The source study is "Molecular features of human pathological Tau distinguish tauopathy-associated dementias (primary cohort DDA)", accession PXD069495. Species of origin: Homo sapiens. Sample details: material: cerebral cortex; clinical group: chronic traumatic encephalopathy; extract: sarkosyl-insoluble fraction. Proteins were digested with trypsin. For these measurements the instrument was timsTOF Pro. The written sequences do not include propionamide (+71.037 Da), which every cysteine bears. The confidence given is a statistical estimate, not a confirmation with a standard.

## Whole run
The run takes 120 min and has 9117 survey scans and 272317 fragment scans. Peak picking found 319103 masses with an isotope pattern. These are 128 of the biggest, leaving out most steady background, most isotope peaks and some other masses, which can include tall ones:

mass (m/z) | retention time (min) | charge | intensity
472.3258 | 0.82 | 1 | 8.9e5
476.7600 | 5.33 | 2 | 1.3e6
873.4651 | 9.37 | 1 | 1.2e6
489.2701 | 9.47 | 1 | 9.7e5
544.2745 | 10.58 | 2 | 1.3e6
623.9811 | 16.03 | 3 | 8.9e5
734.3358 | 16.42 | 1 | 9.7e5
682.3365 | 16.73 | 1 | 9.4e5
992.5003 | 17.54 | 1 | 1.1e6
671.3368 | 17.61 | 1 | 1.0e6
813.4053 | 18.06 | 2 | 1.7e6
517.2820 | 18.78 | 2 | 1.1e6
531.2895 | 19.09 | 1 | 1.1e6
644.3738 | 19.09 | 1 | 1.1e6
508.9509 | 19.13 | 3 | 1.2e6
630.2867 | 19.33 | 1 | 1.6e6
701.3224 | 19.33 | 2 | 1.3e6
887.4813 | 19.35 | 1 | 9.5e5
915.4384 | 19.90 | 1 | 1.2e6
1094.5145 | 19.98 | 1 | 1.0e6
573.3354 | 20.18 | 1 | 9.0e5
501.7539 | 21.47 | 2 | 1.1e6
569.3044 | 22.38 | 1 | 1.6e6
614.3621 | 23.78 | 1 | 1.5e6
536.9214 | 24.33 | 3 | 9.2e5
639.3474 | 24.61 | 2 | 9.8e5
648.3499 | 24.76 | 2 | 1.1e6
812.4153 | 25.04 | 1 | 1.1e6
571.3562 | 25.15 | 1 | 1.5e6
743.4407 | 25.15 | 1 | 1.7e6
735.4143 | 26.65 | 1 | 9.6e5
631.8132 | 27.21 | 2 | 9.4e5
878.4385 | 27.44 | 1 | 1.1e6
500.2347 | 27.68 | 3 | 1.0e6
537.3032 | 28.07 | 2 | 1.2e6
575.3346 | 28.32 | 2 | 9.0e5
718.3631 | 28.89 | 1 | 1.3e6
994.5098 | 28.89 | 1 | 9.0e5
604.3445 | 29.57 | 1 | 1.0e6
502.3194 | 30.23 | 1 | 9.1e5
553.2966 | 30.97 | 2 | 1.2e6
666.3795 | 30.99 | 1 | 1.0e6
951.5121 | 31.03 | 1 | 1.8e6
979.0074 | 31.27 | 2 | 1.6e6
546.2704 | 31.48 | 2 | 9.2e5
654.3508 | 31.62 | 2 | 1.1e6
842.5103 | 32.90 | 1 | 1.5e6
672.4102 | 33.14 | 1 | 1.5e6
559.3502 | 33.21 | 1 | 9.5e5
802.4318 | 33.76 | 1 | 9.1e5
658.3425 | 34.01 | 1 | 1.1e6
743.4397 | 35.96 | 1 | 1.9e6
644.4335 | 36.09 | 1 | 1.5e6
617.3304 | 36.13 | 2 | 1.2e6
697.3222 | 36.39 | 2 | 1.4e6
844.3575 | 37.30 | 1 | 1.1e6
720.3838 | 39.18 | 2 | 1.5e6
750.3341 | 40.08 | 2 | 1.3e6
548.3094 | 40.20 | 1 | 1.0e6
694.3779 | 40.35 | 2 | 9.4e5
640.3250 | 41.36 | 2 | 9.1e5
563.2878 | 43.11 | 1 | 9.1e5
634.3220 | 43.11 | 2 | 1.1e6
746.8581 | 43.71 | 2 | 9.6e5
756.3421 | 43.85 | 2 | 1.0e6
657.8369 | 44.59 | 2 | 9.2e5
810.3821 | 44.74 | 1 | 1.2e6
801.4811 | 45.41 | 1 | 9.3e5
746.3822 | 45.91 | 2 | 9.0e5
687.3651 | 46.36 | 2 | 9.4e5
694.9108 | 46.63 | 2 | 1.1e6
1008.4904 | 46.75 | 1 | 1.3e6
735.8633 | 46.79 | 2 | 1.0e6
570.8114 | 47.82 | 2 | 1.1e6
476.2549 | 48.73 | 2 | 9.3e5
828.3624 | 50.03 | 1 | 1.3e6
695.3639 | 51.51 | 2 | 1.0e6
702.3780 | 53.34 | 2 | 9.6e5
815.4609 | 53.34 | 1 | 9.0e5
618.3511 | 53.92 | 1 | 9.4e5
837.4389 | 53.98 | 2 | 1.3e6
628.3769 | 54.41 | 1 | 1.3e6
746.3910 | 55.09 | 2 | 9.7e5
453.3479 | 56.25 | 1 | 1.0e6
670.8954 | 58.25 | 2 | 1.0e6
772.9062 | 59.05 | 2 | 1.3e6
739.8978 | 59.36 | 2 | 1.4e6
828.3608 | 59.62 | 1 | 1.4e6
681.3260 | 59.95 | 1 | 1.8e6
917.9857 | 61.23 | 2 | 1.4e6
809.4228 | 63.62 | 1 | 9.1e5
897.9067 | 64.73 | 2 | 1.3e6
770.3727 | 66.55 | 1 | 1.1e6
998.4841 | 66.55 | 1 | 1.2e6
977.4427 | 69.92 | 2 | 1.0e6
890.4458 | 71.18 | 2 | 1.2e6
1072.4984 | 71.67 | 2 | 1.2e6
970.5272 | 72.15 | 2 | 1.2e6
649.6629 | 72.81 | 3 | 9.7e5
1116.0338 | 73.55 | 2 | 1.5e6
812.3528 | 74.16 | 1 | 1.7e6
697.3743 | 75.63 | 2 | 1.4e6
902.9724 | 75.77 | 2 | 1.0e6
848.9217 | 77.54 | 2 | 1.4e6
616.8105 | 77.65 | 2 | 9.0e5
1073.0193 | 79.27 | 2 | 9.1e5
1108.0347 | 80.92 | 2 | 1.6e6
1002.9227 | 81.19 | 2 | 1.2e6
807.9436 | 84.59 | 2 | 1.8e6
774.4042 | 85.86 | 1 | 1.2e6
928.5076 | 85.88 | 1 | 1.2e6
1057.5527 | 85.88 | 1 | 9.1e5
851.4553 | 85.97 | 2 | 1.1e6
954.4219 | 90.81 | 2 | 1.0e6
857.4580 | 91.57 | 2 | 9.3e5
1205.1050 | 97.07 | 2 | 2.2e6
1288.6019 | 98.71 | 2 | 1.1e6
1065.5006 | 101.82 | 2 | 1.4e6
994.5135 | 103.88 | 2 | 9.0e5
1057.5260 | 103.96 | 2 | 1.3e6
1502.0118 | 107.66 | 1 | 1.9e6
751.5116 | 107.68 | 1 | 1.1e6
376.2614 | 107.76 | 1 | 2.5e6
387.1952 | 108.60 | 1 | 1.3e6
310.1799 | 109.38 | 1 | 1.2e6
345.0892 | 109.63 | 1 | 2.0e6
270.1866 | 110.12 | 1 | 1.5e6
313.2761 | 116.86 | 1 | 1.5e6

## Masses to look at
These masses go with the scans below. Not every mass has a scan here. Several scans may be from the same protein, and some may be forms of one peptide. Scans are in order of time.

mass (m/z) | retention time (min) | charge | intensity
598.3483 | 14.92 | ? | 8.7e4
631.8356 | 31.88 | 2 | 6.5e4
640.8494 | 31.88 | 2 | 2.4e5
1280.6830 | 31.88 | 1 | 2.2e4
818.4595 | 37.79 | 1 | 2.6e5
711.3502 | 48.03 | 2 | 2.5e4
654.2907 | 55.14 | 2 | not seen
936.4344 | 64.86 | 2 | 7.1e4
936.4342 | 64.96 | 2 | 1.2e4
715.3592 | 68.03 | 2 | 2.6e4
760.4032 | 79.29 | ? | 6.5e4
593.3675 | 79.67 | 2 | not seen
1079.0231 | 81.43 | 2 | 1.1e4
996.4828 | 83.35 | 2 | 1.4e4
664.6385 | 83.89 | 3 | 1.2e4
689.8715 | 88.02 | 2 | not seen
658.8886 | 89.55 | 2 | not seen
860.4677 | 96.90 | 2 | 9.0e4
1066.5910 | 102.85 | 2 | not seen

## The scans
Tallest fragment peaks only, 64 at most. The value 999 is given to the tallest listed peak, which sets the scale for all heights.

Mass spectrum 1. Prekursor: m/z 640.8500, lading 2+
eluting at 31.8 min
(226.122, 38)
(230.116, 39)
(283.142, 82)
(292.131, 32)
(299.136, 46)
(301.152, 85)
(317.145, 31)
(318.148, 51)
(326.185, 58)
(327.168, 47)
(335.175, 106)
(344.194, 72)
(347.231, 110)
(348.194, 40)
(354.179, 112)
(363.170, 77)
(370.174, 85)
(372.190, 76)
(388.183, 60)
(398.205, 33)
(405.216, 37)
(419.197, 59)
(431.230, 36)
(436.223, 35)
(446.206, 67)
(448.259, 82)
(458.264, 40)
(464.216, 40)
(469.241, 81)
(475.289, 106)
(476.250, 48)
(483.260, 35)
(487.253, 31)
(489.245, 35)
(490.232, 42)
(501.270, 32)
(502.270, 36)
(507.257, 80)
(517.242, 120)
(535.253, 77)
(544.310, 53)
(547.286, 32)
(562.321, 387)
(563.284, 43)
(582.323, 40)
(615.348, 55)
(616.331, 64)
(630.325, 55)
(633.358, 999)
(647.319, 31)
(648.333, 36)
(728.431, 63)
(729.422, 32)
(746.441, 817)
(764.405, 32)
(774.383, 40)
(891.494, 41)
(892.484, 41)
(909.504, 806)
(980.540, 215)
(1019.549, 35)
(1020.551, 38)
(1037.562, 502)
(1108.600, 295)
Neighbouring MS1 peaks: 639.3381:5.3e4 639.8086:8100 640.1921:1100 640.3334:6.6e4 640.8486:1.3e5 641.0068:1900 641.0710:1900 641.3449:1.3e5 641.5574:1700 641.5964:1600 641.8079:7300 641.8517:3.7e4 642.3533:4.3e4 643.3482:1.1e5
Likeliest peptide: ATAGAYIASQTVK
Reliability: 0.99
Protein: Proteasome subunit beta type-5 (PSMB5, P28074)
Labelled peaks: b_3-H2O at 226.12 | internal QT at 230.12 | b_4-H2O at 283.14 | internal GAY at 292.13 | internal SQT-H2O at 299.14 | b_4 at 301.15 | internal SQT at 317.15 | a_5 at 344.19 | y_3 at 347.23 | internal AYI at 348.19 | b_5-H2O at 354.18 | internal AGAY at 363.17 | b_5 at 372.19 | internal ASQT at 388.18 | internal GAYI at 405.22 | y_4-NH3 at 458.26 | y_4 at 475.29 | a_6 at 507.26 | b_6-H2O at 517.24 | b_6 at 535.25 | y_5-H2O at 544.31 | y_5 at 562.32 | y_6-H2O at 615.35 | y_6-NH3 at 616.33 | b_7-H2O at 630.33 | y_6 at 633.36 | b_7 at 648.33 | y_7-H2O at 728.43 | y_7-NH3 at 729.42 | y_7 at 746.44 | y_8-H2O at 891.49 | y_8-NH3 at 892.48 | y_8 at 909.50 | y_9 at 980.54 | y_10-H2O at 1019.55 | y_10-NH3 at 1020.55 | y_10 at 1037.56 | y_11 at 1108.60

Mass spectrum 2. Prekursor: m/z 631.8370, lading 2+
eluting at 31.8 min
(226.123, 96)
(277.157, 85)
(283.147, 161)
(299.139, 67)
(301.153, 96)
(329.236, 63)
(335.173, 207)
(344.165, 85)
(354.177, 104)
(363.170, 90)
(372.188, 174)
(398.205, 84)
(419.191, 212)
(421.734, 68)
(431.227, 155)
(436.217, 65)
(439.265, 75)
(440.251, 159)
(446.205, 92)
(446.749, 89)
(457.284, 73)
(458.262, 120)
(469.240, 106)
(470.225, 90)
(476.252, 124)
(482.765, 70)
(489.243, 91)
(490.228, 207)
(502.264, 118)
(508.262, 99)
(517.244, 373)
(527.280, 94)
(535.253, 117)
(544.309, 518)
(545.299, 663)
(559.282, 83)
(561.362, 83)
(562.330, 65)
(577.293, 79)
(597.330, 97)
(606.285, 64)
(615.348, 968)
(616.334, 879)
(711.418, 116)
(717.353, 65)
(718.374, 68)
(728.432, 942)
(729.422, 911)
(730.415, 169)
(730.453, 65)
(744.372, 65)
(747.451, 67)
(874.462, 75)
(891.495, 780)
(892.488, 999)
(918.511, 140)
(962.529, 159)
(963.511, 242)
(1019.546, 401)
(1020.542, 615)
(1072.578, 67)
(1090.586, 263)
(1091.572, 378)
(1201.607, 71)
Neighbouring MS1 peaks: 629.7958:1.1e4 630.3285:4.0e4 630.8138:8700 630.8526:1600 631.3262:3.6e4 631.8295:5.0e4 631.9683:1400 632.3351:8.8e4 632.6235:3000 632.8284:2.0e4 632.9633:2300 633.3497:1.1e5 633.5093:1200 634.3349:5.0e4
Relative to scan 1, this peptide measures about 18.03 Da lighter. Recurring here: that scan's b_4, b_5 and b_6. Moved by the same mass: scan 1's y_5 to 544.31, y_7 to 728.43, y_8 to 891.50, y_9 to 962.53, y_10 to 1019.55.
Likeliest peptide: ATAGAYIASQT[-18.0106]VK
Reliability: 0.85
Other candidates: something else (0.15)
Protein: Proteasome subunit beta type-5 (PSMB5, P28074)
Labelled peaks: b_3-H2O at 226.12 | internal YI at 277.16 | b_4 at 301.15 | b_5-H2O at 354.18 | internal AGAY at 363.17 | b_5 at 372.19 | internal SQT[-18.0106]V at 398.21 | y_4-H2O at 439.27 | y_4-NH3 at 440.25 | y_4 at 457.28 | b_6-H2O at 517.24 | y_5-NH3 at 527.28 | b_6 at 535.25 | y_5 at 544.31 | y_6-H2O at 597.33 | y_6 at 615.35 | y_7 at 728.43 | y_8-NH3 at 874.46 | y_8 at 891.50 | y_9 at 962.53 | y_10 at 1019.55 | y_11-H2O at 1072.58 | y_11 at 1090.59

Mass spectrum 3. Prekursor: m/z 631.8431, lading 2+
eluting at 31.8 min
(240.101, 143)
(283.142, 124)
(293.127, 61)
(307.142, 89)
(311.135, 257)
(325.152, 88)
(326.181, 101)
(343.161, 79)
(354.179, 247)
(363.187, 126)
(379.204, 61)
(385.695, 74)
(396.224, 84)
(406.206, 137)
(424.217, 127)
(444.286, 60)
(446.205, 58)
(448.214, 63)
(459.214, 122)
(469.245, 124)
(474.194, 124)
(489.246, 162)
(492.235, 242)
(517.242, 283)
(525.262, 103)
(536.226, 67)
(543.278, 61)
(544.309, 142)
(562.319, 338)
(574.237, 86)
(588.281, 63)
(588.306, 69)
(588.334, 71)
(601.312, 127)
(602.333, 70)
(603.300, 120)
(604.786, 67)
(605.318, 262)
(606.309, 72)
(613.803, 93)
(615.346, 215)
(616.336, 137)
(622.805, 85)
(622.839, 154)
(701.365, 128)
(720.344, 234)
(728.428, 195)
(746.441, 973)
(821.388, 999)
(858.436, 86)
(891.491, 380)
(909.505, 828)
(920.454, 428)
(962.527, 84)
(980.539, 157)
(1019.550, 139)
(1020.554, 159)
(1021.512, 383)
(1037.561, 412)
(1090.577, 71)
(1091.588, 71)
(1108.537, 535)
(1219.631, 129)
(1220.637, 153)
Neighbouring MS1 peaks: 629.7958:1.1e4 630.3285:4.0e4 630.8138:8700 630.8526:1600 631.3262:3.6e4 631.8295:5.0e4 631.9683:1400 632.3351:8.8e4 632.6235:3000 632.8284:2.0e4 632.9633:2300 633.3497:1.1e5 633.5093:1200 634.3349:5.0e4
Likeliest peptide: AT[-18.0106]AGAYIASQTVK
Reliability: 0.35
Other candidates: something else (0.65)
Protein: Proteasome subunit beta type-5 (PSMB5, P28074), if the peptide is right
Labelled peaks: b_4 at 283.14 | a_5 at 326.18 | b_5 at 354.18 | a_6 at 489.25 | b_6 at 517.24 | y_5-H2O at 544.31 | y_5 at 562.32 | y_6-H2O at 615.35 | y_6-NH3 at 616.34 | precursor-H2O++ at 622.84 | b_8 at 701.37 | y_7-H2O at 728.43 | y_7 at 746.44 | y_8-H2O at 891.49 | y_8 at 909.51 | y_9-H2O at 962.53 | y_9 at 980.54 | y_10-H2O at 1019.55 | y_10-H2O iso1 at 1020.55 | y_10 at 1037.56 | y_11-H2O at 1090.58 | y_11-NH3 at 1091.59

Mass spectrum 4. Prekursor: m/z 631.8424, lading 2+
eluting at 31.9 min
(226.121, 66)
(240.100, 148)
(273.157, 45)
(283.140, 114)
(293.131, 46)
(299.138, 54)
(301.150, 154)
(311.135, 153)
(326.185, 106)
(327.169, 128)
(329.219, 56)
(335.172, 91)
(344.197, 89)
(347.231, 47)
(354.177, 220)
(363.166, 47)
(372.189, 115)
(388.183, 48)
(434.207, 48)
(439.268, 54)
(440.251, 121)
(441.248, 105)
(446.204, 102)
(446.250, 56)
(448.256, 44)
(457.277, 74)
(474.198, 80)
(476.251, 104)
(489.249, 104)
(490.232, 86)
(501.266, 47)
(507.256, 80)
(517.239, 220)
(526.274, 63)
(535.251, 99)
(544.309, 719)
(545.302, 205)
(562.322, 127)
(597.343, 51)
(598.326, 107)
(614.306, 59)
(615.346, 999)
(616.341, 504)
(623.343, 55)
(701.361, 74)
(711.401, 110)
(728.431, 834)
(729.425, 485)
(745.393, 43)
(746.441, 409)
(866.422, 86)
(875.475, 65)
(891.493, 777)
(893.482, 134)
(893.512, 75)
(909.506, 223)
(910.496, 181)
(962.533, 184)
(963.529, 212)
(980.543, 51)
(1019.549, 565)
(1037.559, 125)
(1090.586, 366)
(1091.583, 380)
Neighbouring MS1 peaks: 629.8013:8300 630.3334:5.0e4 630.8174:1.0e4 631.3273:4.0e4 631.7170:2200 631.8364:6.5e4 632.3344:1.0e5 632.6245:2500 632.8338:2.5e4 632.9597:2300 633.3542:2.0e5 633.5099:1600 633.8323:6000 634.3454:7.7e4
The same neutral mass and time as scan 2, whose y_4, y_5, y_6, y_7, y_8, y_9, y_10 and y_11 recur. So this is probably the same peptide, though this scan can't settle it alone.
Likeliest peptide: unknown

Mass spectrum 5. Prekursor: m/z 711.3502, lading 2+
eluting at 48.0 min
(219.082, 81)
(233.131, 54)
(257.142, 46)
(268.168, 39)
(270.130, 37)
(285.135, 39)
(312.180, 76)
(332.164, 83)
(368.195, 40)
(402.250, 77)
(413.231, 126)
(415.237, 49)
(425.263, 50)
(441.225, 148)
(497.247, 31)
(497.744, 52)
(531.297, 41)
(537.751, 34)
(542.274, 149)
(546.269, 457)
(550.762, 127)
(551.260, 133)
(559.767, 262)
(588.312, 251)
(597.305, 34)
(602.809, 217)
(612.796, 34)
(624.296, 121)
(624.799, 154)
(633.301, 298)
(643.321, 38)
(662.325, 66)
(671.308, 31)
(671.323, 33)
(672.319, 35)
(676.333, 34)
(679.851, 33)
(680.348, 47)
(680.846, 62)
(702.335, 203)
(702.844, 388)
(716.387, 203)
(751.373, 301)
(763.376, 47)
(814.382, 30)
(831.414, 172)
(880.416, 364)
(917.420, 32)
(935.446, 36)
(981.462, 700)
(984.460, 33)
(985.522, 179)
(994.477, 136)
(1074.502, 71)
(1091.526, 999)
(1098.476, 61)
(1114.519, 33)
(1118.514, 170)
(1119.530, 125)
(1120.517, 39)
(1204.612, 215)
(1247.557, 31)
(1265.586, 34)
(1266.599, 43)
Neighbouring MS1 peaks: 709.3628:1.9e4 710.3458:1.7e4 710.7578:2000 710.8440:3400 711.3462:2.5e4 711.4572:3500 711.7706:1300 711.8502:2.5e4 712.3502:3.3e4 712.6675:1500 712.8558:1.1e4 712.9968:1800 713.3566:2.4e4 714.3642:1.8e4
Likeliest peptide: GVFHTEYGELNR
Reliability: 0.99
Protein: Protein NipSnap homolog 3B (NIPSNAP3B, Q9BS92)
Labelled peaks: internal FH-CO at 257.14 | internal FH at 285.14 | y_3 at 402.25 | a_4 at 413.23 | b_4 at 441.23 | y_4 at 531.30 | b_5 at 542.27 | y_9-H2O++ at 550.76 | y_9-NH3++ at 551.26 | y_9++ at 559.77 | y_5 at 588.31 | b_11++ at 624.30 | b_11++ iso1 at 624.80 | y_10++ at 633.30 | a_6 at 643.32 | b_6 at 671.31 | precursor-H2O++ at 702.34 | precursor-NH3++ at 702.84 | y_6 at 751.37 | y_7 at 880.42 | y_8 at 981.46 | y_9 at 1118.51 | b_11 at 1247.56 | y_10 at 1265.59 | y_10 iso1 at 1266.60

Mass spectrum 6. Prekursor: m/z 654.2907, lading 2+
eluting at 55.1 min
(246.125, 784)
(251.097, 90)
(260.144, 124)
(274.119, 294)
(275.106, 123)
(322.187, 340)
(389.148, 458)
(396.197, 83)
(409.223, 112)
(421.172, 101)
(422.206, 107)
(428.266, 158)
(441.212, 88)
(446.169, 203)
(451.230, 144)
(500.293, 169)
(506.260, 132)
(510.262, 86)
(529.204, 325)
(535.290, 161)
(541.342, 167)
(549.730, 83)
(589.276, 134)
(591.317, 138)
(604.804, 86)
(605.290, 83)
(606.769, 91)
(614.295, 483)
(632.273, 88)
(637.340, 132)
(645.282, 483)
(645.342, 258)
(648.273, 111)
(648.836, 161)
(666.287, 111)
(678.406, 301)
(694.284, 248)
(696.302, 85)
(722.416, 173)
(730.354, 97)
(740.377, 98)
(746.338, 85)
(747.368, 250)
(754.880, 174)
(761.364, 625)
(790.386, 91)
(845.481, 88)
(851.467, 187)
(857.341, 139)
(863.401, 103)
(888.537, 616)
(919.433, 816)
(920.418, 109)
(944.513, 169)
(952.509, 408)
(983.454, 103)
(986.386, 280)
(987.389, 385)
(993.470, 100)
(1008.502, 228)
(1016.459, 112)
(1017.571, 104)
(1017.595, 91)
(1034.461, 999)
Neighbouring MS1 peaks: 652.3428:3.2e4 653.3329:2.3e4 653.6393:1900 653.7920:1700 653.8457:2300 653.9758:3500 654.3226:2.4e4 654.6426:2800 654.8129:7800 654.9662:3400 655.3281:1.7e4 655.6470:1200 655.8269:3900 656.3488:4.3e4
Likeliest peptide: QYD[-18.0106]GTFYEFR
Reliability: 0.45
Other candidates: something else (0.55)
Protein: Protein NipSnap homolog 3B (NIPSNAP3B, Q9BS92), if the peptide is right
Labelled peaks: b_2-H2O at 274.12 | b_2-NH3 at 275.11 | y_2 at 322.19 | b_3 at 389.15 | b_4 at 446.17 | y_3 at 451.23 | b_5-H2O at 529.20 | y_4 at 614.30 | precursor-H2O++ at 645.28 | a_6 at 666.29 | b_6 at 694.28 | y_5 at 761.36 | b_7 at 857.34 | y_7 at 919.43 | b_8 at 986.39 | y_8 at 1016.46

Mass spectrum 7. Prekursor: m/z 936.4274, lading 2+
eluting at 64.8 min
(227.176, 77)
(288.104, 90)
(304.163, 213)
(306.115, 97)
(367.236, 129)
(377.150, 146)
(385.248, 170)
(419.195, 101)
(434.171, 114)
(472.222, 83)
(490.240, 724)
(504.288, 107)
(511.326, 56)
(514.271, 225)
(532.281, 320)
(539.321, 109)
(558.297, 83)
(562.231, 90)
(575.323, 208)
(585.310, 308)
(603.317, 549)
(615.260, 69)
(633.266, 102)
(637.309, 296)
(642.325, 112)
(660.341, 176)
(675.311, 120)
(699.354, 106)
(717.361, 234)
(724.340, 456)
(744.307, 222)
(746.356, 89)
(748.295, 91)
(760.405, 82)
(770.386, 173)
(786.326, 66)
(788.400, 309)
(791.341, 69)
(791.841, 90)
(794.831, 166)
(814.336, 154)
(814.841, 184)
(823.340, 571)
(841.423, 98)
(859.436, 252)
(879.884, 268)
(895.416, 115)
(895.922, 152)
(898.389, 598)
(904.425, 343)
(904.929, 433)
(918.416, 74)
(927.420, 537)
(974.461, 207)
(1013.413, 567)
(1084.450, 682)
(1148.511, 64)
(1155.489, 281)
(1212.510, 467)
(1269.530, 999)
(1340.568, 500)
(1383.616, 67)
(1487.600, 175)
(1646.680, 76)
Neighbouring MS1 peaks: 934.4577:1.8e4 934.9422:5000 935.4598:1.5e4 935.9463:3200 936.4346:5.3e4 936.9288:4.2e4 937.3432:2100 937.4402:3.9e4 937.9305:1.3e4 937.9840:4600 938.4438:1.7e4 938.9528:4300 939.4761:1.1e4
Likeliest peptide: LLGTM[+15.9949]AGGAADCSFWER
Reliability: 0.99
Protein: Proteasome subunit beta type-5 (PSMB5, P28074)
Labelled peaks: b_2 at 227.18 | y_2 at 304.16 | b_4-H2O at 367.24 | internal GTM[+15.9949]A at 377.15 | b_4 at 385.25 | internal LGTM[+15.9949] at 419.20 | y_3 at 490.24 | a_5 at 504.29 | b_5-H2O at 514.27 | b_5 at 532.28 | b_6-CH4SO at 539.32 | a_6 at 575.32 | b_6-H2O at 585.31 | b_6 at 603.32 | y_4 at 637.31 | b_7-H2O at 642.33 | b_7 at 660.34 | b_8-H2O at 699.35 | b_8 at 717.36 | y_5 at 724.34 | y_13++ at 744.31 | a_9 at 760.41 | b_9-H2O at 770.39 | b_9 at 788.40 | y_15-CH4SO++ at 791.34 | y_15-CH4SO++ iso1 at 791.84 | y_14++ at 794.83 | y_15-H2O++ at 814.34 | y_15-H2O++ iso1 at 814.84 | y_15++ at 823.34 | b_10-H2O at 841.42 | b_10 at 859.44 | y_16++ at 879.88 | y_6 at 898.39 | precursor-CH4SO++ at 904.43 | precursor-CH4SO++ iso1 at 904.93 | precursor-H2O++ at 927.42 | b_11 at 974.46 | y_7 at 1013.41 | y_8 at 1084.45 | b_12 at 1148.51 | y_9 at 1155.49 | y_10 at 1212.51 | y_11 at 1269.53 | y_12 at 1340.57 | y_13 at 1487.60

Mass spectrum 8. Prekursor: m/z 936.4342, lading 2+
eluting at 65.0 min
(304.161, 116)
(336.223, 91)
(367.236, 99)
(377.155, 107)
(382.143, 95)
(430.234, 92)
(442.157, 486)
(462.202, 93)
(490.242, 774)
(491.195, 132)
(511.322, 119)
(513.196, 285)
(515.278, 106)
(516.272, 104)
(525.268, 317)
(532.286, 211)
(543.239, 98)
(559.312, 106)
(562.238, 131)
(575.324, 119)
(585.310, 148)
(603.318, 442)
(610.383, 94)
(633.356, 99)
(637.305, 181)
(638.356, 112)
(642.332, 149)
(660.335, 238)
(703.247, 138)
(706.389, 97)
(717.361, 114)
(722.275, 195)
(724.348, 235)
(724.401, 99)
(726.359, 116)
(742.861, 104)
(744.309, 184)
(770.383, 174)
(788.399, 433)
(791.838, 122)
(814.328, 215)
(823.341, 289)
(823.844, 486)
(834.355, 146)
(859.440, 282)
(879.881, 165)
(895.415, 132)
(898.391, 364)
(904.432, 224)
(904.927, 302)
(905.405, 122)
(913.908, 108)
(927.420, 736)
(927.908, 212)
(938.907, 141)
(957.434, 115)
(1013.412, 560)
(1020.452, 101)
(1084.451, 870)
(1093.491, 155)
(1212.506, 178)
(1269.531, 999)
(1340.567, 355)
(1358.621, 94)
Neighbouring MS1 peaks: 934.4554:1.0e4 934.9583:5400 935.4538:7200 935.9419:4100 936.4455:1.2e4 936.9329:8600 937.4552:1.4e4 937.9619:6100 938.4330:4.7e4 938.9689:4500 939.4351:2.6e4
Same precursor as scan 7 and at about the same time. Shared peaks include that scan's y_7, y_8, y_10, y_11, y_12, y_13++, y_15++ and y_16++.
Likeliest peptide: LLGTM[+15.9949]AGGAADCSFWER
Reliability: 0.99
Protein: Proteasome subunit beta type-5 (PSMB5, P28074)
Labelled peaks: y_2 at 304.16 | b_4-H2O at 367.24 | y_3 at 490.24 | b_5 at 532.29 | a_6 at 575.32 | b_6-H2O at 585.31 | b_6 at 603.32 | y_4 at 637.31 | b_7-H2O at 642.33 | b_7 at 660.34 | b_8 at 717.36 | y_5 at 724.35 | b_9-CH4SO at 724.40 | y_13++ at 744.31 | b_9-H2O at 770.38 | b_9 at 788.40 | y_15-H2O++ at 814.33 | y_15++ at 823.34 | y_15++ iso1 at 823.84 | b_10 at 859.44 | y_16++ at 879.88 | y_6 at 898.39 | precursor-CH4SO++ at 904.43 | precursor-CH4SO++ iso1 at 904.93 | precursor-H2O++ at 927.42 | precursor-NH3++ at 927.91 | y_7 at 1013.41 | y_8 at 1084.45 | y_10 at 1212.51 | y_11 at 1269.53 | y_12 at 1340.57

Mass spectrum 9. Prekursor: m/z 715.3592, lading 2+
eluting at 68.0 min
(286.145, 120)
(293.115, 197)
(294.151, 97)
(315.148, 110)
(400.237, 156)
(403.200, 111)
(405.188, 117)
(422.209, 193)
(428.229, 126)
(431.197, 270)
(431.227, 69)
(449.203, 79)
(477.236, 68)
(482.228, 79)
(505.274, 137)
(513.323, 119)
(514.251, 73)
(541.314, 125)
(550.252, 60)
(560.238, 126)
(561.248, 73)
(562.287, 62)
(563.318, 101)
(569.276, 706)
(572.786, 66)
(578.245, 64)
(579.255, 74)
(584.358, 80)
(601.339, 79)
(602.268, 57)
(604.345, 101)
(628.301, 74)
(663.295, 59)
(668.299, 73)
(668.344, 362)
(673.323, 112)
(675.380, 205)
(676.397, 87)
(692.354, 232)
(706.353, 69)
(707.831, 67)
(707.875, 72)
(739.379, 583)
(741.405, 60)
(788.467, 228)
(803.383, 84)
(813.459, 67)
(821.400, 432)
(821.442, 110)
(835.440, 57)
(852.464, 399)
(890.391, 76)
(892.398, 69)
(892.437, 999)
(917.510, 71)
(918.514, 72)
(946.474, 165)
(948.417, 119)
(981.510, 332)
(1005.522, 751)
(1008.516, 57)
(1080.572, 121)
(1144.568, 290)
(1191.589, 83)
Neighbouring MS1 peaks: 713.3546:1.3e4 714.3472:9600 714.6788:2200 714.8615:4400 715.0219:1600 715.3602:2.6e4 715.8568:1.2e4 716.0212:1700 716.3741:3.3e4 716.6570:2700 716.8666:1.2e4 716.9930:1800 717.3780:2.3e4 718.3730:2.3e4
Likeliest peptide: EGVYELAVFQM[+15.9949]K
Reliability: 0.99
Protein: Protein NipSnap homolog 3B (NIPSNAP3B, Q9BS92)
Labelled peaks: b_3 at 286.15 | y_2 at 294.15 | y_3-NH3 at 405.19 | y_3 at 422.21 | b_4-H2O at 431.20 | b_4 at 449.20 | internal YELA at 477.24 | y_4-CH4SO at 505.27 | a_5 at 550.25 | b_5-H2O at 560.24 | y_4 at 569.28 | y_9++ at 572.79 | b_5 at 578.25 | y_5-CH4SO at 604.35 | y_5 at 668.34 | b_6-H2O at 673.32 | y_6-CH4SO at 675.38 | precursor-H2O++ at 706.35 | y_6 at 739.38 | y_7-CH4SO at 788.47 | y_7-NH3 at 835.44 | y_7 at 852.46 | y_8-CH4SO at 917.51 | y_8-CH4SO iso1 at 918.51 | y_8 at 981.51 | b_9 at 1008.52 | y_9-CH4SO at 1080.57 | y_9 at 1144.57

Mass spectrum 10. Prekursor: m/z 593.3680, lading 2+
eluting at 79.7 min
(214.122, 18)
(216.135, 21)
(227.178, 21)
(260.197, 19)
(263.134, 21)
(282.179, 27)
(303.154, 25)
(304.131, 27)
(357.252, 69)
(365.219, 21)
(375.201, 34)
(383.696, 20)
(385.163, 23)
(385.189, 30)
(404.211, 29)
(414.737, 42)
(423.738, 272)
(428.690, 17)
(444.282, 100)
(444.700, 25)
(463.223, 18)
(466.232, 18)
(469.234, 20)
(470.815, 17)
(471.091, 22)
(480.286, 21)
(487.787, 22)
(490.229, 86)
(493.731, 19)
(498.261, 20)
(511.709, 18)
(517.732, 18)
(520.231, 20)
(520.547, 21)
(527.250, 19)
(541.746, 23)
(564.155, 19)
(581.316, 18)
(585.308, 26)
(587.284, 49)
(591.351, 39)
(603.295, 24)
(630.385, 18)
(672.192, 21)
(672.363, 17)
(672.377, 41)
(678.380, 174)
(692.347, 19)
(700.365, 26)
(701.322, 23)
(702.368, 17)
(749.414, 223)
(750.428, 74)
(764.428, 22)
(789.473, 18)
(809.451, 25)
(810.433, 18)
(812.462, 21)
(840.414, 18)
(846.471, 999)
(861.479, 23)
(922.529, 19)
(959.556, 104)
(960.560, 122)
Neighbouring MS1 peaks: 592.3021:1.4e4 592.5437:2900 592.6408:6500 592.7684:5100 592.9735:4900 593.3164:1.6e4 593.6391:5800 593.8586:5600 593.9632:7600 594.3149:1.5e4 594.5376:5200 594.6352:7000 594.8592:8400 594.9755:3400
Likeliest peptide: LLIPASFSPLK
Reliability: 0.99
Protein: Protein NipSnap homolog 3B (NIPSNAP3B, Q9BS92)
Labelled peaks: b_2 at 227.18 | y_2 at 260.20 | y_3 at 357.25 | y_8-H2O++ at 414.74 | y_8++ at 423.74 | y_4 at 444.28 | y_9++ at 480.29 | internal PASFS at 490.23 | internal PASFSP at 587.28 | y_5 at 591.35 | y_6 at 678.38 | y_7 at 749.41 | y_8 at 846.47 | y_9 at 959.56 | y_9 iso1 at 960.56

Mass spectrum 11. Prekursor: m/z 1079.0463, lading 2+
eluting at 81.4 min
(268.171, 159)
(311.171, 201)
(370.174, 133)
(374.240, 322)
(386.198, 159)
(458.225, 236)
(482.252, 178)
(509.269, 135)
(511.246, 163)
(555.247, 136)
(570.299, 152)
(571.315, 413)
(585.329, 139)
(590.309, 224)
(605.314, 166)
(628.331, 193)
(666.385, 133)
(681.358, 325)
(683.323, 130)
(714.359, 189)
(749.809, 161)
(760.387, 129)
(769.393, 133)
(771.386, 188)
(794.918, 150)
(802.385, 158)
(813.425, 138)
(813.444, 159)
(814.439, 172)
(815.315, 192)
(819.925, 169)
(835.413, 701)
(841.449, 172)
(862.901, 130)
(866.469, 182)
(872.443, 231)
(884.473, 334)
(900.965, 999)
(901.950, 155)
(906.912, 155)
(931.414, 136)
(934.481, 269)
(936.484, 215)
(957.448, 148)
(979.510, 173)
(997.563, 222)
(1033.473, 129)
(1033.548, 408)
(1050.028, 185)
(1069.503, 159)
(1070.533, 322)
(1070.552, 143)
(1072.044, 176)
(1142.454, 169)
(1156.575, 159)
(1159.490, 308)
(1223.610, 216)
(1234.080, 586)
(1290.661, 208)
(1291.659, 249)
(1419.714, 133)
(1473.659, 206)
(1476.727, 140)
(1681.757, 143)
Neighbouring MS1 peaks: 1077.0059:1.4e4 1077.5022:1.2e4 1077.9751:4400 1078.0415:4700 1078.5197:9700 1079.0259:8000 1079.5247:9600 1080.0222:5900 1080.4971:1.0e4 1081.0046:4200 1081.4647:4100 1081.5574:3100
Likeliest peptide: EAGVGPGLGEWAVVTGSTDGIGK
Reliability: 0.99
Protein: Very-long-chain 3-oxoacyl-CoA reductase (HSD17B12, Q53GQ0)
Labelled peaks: internal GVGP at 311.17 | y_4 at 374.24 | b_6 at 511.25 | y_6 at 590.31 | b_8 at 681.36 | y_9 at 835.41 | y_18++ at 872.44 | y_19++ at 900.97 | y_10 at 934.48 | y_11 at 1033.55 | precursor-NH3++ at 1070.53 | b_13 at 1223.61 | y_13 at 1290.66 | y_13 iso1 at 1291.66 | y_14 at 1419.71 | y_15 at 1476.73

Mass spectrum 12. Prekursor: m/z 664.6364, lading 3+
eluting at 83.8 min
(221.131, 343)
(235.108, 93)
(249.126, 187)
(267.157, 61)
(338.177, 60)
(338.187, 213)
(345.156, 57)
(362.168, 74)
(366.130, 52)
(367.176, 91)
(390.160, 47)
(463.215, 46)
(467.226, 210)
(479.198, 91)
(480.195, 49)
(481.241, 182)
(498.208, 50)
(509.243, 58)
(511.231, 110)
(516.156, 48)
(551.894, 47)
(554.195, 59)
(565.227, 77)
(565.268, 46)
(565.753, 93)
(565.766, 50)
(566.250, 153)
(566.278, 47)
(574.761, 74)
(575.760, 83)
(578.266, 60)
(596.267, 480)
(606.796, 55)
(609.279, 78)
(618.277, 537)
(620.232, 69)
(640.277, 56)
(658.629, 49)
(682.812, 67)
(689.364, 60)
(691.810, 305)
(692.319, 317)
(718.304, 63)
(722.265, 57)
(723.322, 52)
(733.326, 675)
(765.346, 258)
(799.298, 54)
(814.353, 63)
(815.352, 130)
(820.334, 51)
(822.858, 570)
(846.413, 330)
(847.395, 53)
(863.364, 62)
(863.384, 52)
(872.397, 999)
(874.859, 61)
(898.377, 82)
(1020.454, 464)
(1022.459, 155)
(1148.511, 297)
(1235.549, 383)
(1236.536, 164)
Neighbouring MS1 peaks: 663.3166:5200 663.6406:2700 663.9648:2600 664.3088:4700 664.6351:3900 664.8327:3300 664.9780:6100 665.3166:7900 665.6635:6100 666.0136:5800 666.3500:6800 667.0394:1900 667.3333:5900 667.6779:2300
Likeliest peptide: TFVDFFSQCLHEEYR
Reliability: 0.99
Protein: Very-long-chain 3-oxoacyl-CoA reductase (HSD17B12, Q53GQ0)
Labelled peaks: a_2 at 221.13 | internal FS at 235.11 | b_2 at 249.13 | y_2 at 338.19 | b_4 at 463.22 | y_3 at 467.23 | internal FVDF at 509.24 | y_8-H2O++ at 565.75 | y_8-NH3++ at 566.25 | y_8++ at 574.76 | y_4 at 596.27 | y_9-H2O++ at 609.28 | y_9++ at 618.28 | precursor-H2O+++ at 658.63 | y_10-H2O++ at 682.81 | y_10++ at 691.81 | y_5 at 733.33 | y_11++ at 765.35 | y_12-NH3++ at 814.35 | y_12++ at 822.86 | y_6 at 846.41 | y_13-H2O++ at 863.38 | y_13++ at 872.40 | y_7 at 1020.45 | y_8 at 1148.51 | y_9 at 1235.55

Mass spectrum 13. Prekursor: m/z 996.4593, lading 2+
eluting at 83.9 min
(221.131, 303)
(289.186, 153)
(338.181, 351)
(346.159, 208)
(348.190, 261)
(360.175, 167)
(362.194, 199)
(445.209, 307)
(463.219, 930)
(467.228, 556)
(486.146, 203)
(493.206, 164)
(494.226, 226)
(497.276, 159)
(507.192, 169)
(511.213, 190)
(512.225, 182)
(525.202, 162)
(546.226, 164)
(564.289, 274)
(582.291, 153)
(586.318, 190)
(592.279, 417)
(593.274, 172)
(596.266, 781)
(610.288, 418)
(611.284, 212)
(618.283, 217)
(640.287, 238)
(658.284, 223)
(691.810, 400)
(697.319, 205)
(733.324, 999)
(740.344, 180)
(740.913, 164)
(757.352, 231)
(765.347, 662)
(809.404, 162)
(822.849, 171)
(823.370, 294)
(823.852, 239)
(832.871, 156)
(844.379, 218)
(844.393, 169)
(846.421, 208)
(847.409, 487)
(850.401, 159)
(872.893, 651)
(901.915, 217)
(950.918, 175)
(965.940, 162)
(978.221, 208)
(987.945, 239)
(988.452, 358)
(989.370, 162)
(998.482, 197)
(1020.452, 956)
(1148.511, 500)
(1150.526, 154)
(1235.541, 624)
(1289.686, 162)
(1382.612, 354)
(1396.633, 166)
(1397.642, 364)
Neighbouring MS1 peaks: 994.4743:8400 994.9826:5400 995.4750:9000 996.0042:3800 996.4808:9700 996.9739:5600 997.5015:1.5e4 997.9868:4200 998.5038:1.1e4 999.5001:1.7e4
The same neutral mass as scan 12, at another charge and at about the same time. The peaks in common include that scan's y_6, y_7, y_8, y_9, y_9++, y_10++, y_11++ and y_12++.
Likeliest peptide: TFVDFFSQCLHEEYR
Reliability: 0.99
Protein: Very-long-chain 3-oxoacyl-CoA reductase (HSD17B12, Q53GQ0)
Labelled peaks: a_2 at 221.13 | y_2 at 338.18 | b_3 at 348.19 | b_4-H2O at 445.21 | b_4 at 463.22 | y_3 at 467.23 | a_5 at 582.29 | b_5-H2O at 592.28 | y_4 at 596.27 | b_5 at 610.29 | y_9++ at 618.28 | y_10++ at 691.81 | y_5 at 733.32 | b_6 at 757.35 | y_11++ at 765.35 | y_12++ at 822.85 | b_7 at 844.39 | y_6 at 846.42 | precursor-NH3++ at 987.95 | precursor-NH3++ iso1 at 988.45 | y_7 at 1020.45 | y_8 at 1148.51 | y_9 at 1235.54 | y_10 at 1382.61 | b_11 at 1396.63

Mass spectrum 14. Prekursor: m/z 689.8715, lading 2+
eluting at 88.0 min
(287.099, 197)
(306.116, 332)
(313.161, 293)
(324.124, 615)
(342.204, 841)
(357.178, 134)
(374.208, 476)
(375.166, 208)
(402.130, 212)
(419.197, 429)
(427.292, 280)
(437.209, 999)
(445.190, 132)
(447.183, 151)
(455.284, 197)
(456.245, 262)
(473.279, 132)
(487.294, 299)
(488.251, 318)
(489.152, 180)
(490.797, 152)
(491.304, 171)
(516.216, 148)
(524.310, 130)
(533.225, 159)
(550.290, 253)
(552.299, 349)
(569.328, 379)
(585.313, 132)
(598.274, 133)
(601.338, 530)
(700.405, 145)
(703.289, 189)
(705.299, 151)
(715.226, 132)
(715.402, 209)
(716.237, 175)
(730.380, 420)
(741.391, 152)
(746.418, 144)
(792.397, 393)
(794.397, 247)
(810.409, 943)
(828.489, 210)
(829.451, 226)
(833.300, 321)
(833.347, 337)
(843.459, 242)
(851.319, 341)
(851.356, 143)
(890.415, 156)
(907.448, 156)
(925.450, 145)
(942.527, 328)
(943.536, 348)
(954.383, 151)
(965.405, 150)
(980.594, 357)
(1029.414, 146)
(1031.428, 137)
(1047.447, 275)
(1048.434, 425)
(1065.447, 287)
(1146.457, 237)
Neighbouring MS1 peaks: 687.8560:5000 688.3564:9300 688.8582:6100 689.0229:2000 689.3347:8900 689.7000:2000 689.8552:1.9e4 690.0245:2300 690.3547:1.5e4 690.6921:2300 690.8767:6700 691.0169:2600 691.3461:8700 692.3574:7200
Likeliest peptide: VIEINPYLLGTM[+15.9949]
Reliability: 0.99
Protein: Proteasome subunit beta type-5 (PSMB5, P28074) (or a close relative)
Labelled peaks: y_3-H2O at 306.12 | y_3 at 324.12 | b_3 at 342.20 | internal EIN at 357.18 | internal PYL at 374.21 | internal NPY at 375.17 | y_4-H2O at 419.20 | a_4 at 427.29 | y_4 at 437.21 | b_4 at 455.28 | internal PYLL at 487.29 | internal INPY at 488.25 | y_5 at 550.29 | b_5-NH3 at 552.30 | b_5 at 569.33 | y_7-H2O at 792.40 | y_7 at 810.41 | b_7 at 829.45 | b_8 at 942.53 | b_8 iso1 at 943.54

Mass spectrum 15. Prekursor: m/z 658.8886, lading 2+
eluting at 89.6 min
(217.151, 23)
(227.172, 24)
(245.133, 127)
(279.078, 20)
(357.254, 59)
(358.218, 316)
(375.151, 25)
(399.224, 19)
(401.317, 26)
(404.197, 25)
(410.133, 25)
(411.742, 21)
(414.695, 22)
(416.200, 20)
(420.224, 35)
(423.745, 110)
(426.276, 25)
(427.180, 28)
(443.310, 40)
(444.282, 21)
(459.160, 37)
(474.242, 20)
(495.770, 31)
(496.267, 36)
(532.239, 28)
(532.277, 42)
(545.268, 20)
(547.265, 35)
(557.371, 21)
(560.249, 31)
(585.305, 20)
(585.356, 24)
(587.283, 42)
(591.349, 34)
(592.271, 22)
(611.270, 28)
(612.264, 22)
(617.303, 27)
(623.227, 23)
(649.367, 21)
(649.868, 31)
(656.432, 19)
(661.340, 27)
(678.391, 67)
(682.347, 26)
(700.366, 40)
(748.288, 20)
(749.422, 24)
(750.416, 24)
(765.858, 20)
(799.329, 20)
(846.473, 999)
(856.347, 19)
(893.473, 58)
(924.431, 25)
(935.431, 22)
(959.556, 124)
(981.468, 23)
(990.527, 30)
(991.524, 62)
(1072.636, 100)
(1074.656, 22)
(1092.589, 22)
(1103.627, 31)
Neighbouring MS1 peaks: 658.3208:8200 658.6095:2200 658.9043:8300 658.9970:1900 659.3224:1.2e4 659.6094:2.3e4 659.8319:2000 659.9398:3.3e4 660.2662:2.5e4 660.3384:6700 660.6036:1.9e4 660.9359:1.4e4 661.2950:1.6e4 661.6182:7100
Relative to scan 10, this peptide measures about 131.04 Da heavier. Recurring here: that scan's y_3, y_4, y_5, y_6, y_7, y_8, y_8++ and y_9. Shifted by that mass: scan 10's b_2 to 358.22 (b_3 here).
Likeliest peptide: MLLIPASFSPLK
Reliability: 0.99
Protein: Protein NipSnap homolog 3B (NIPSNAP3B, Q9BS92)
Labelled peaks: b_2 at 245.13 | y_3 at 357.25 | b_3 at 358.22 | y_8++ at 423.75 | y_4-H2O at 426.28 | y_4 at 444.28 | internal PASFSP at 587.28 | y_5 at 591.35 | precursor-H2O++ at 649.87 | y_6 at 678.39 | y_7 at 749.42 | y_8 at 846.47 | y_9 at 959.56 | y_10 at 1072.64

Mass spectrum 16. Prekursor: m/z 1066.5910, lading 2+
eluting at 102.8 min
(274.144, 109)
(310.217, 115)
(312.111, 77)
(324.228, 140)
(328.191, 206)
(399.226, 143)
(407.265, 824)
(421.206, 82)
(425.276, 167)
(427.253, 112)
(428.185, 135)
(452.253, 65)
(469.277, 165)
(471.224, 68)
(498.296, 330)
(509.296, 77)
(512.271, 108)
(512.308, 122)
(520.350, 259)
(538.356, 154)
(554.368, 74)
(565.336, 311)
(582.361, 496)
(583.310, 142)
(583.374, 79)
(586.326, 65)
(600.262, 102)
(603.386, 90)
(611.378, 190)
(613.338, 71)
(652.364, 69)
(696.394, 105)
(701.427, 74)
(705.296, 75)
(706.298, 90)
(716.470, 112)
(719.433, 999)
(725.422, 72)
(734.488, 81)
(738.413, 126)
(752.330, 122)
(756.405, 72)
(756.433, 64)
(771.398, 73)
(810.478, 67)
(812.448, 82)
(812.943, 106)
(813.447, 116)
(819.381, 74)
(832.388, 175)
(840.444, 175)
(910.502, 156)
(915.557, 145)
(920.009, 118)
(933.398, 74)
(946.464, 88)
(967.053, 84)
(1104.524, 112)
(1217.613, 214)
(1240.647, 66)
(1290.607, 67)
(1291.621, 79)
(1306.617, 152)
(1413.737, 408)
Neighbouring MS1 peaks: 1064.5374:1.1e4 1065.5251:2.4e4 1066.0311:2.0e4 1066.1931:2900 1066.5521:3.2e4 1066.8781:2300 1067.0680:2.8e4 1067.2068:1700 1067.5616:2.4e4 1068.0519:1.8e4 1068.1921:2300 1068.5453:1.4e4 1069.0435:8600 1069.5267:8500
Likeliest peptide: GAILNISSGSGM[+15.9949]LPVPLLTIY
Reliability: 0.90
Protein: Very-long-chain 3-oxoacyl-CoA reductase (HSD17B12, Q53GQ0)
Labelled peaks: internal PLL at 324.23 | internal LPVP at 407.27 | internal PLLT at 425.28 | b_5-NH3 at 452.25 | b_5 at 469.28 | y_4 at 509.30 | internal PVPLL at 520.35 | internal PLLTI at 538.36 | a_6 at 554.37 | b_6-NH3 at 565.34 | b_6 at 582.36 | b_7-NH3 at 652.36 | y_6-H2O at 701.43 | y_6 at 719.43 | b_8-H2O at 738.41 | b_9 at 813.45 | y_8 at 915.56 | b_12 at 1104.52 | b_13 at 1217.61 | b_15 at 1413.74

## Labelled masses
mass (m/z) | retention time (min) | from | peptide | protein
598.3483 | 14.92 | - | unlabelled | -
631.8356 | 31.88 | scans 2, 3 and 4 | ATAGAYIASQT[-18.0106]VK | PSMB5
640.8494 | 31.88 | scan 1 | ATAGAYIASQTVK | PSMB5
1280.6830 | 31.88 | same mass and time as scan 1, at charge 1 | ATAGAYIASQTVK | PSMB5
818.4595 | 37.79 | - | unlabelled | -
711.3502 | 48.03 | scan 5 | GVFHTEYGELNR | NIPSNAP3B
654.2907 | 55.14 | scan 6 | QYD[-18.0106]GTFYEFR (only a guess) | NIPSNAP3B, if the peptide is right
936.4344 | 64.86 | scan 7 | LLGTM[+15.9949]AGGAADCSFWER | PSMB5
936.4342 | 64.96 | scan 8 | LLGTM[+15.9949]AGGAADCSFWER | PSMB5
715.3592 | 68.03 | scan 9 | EGVYELAVFQM[+15.9949]K | NIPSNAP3B
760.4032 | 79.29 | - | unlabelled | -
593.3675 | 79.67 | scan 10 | LLIPASFSPLK | NIPSNAP3B
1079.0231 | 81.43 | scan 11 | EAGVGPGLGEWAVVTGSTDGIGK | HSD17B12
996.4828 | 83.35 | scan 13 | TFVDFFSQCLHEEYR | HSD17B12
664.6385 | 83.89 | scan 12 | TFVDFFSQCLHEEYR | HSD17B12
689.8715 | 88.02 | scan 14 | VIEINPYLLGTM[+15.9949] | PSMB5 (or a close relative)
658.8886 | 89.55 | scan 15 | MLLIPASFSPLK | NIPSNAP3B
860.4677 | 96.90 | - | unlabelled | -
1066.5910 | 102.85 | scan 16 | GAILNISSGSGM[+15.9949]LPVPLLTIY | HSD17B12

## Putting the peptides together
- Scans 1, 2, 7, 8 and 14: 3 peptides of Proteasome subunit beta type-5 (PSMB5, P28074). These scans cover residues 79-91 and 93-116 of its 263 residues. 1 of the peptides could also come from a close relative. Scan 3 may belong here too.
- Scans 5, 9, 10 and 15: 4 peptides of Protein NipSnap homolog 3B (NIPSNAP3B, Q9BS92). These scans cover residues 143-154, 182-193 and 236-247 of its 247 residues. Scan 6 may belong here too.
- Scans 11, 12, 13 and 16: 3 peptides of Very-long-chain 3-oxoacyl-CoA reductase (HSD17B12, Q53GQ0). These scans cover residues 42-64, 182-202 and 207-221 of its 312 residues.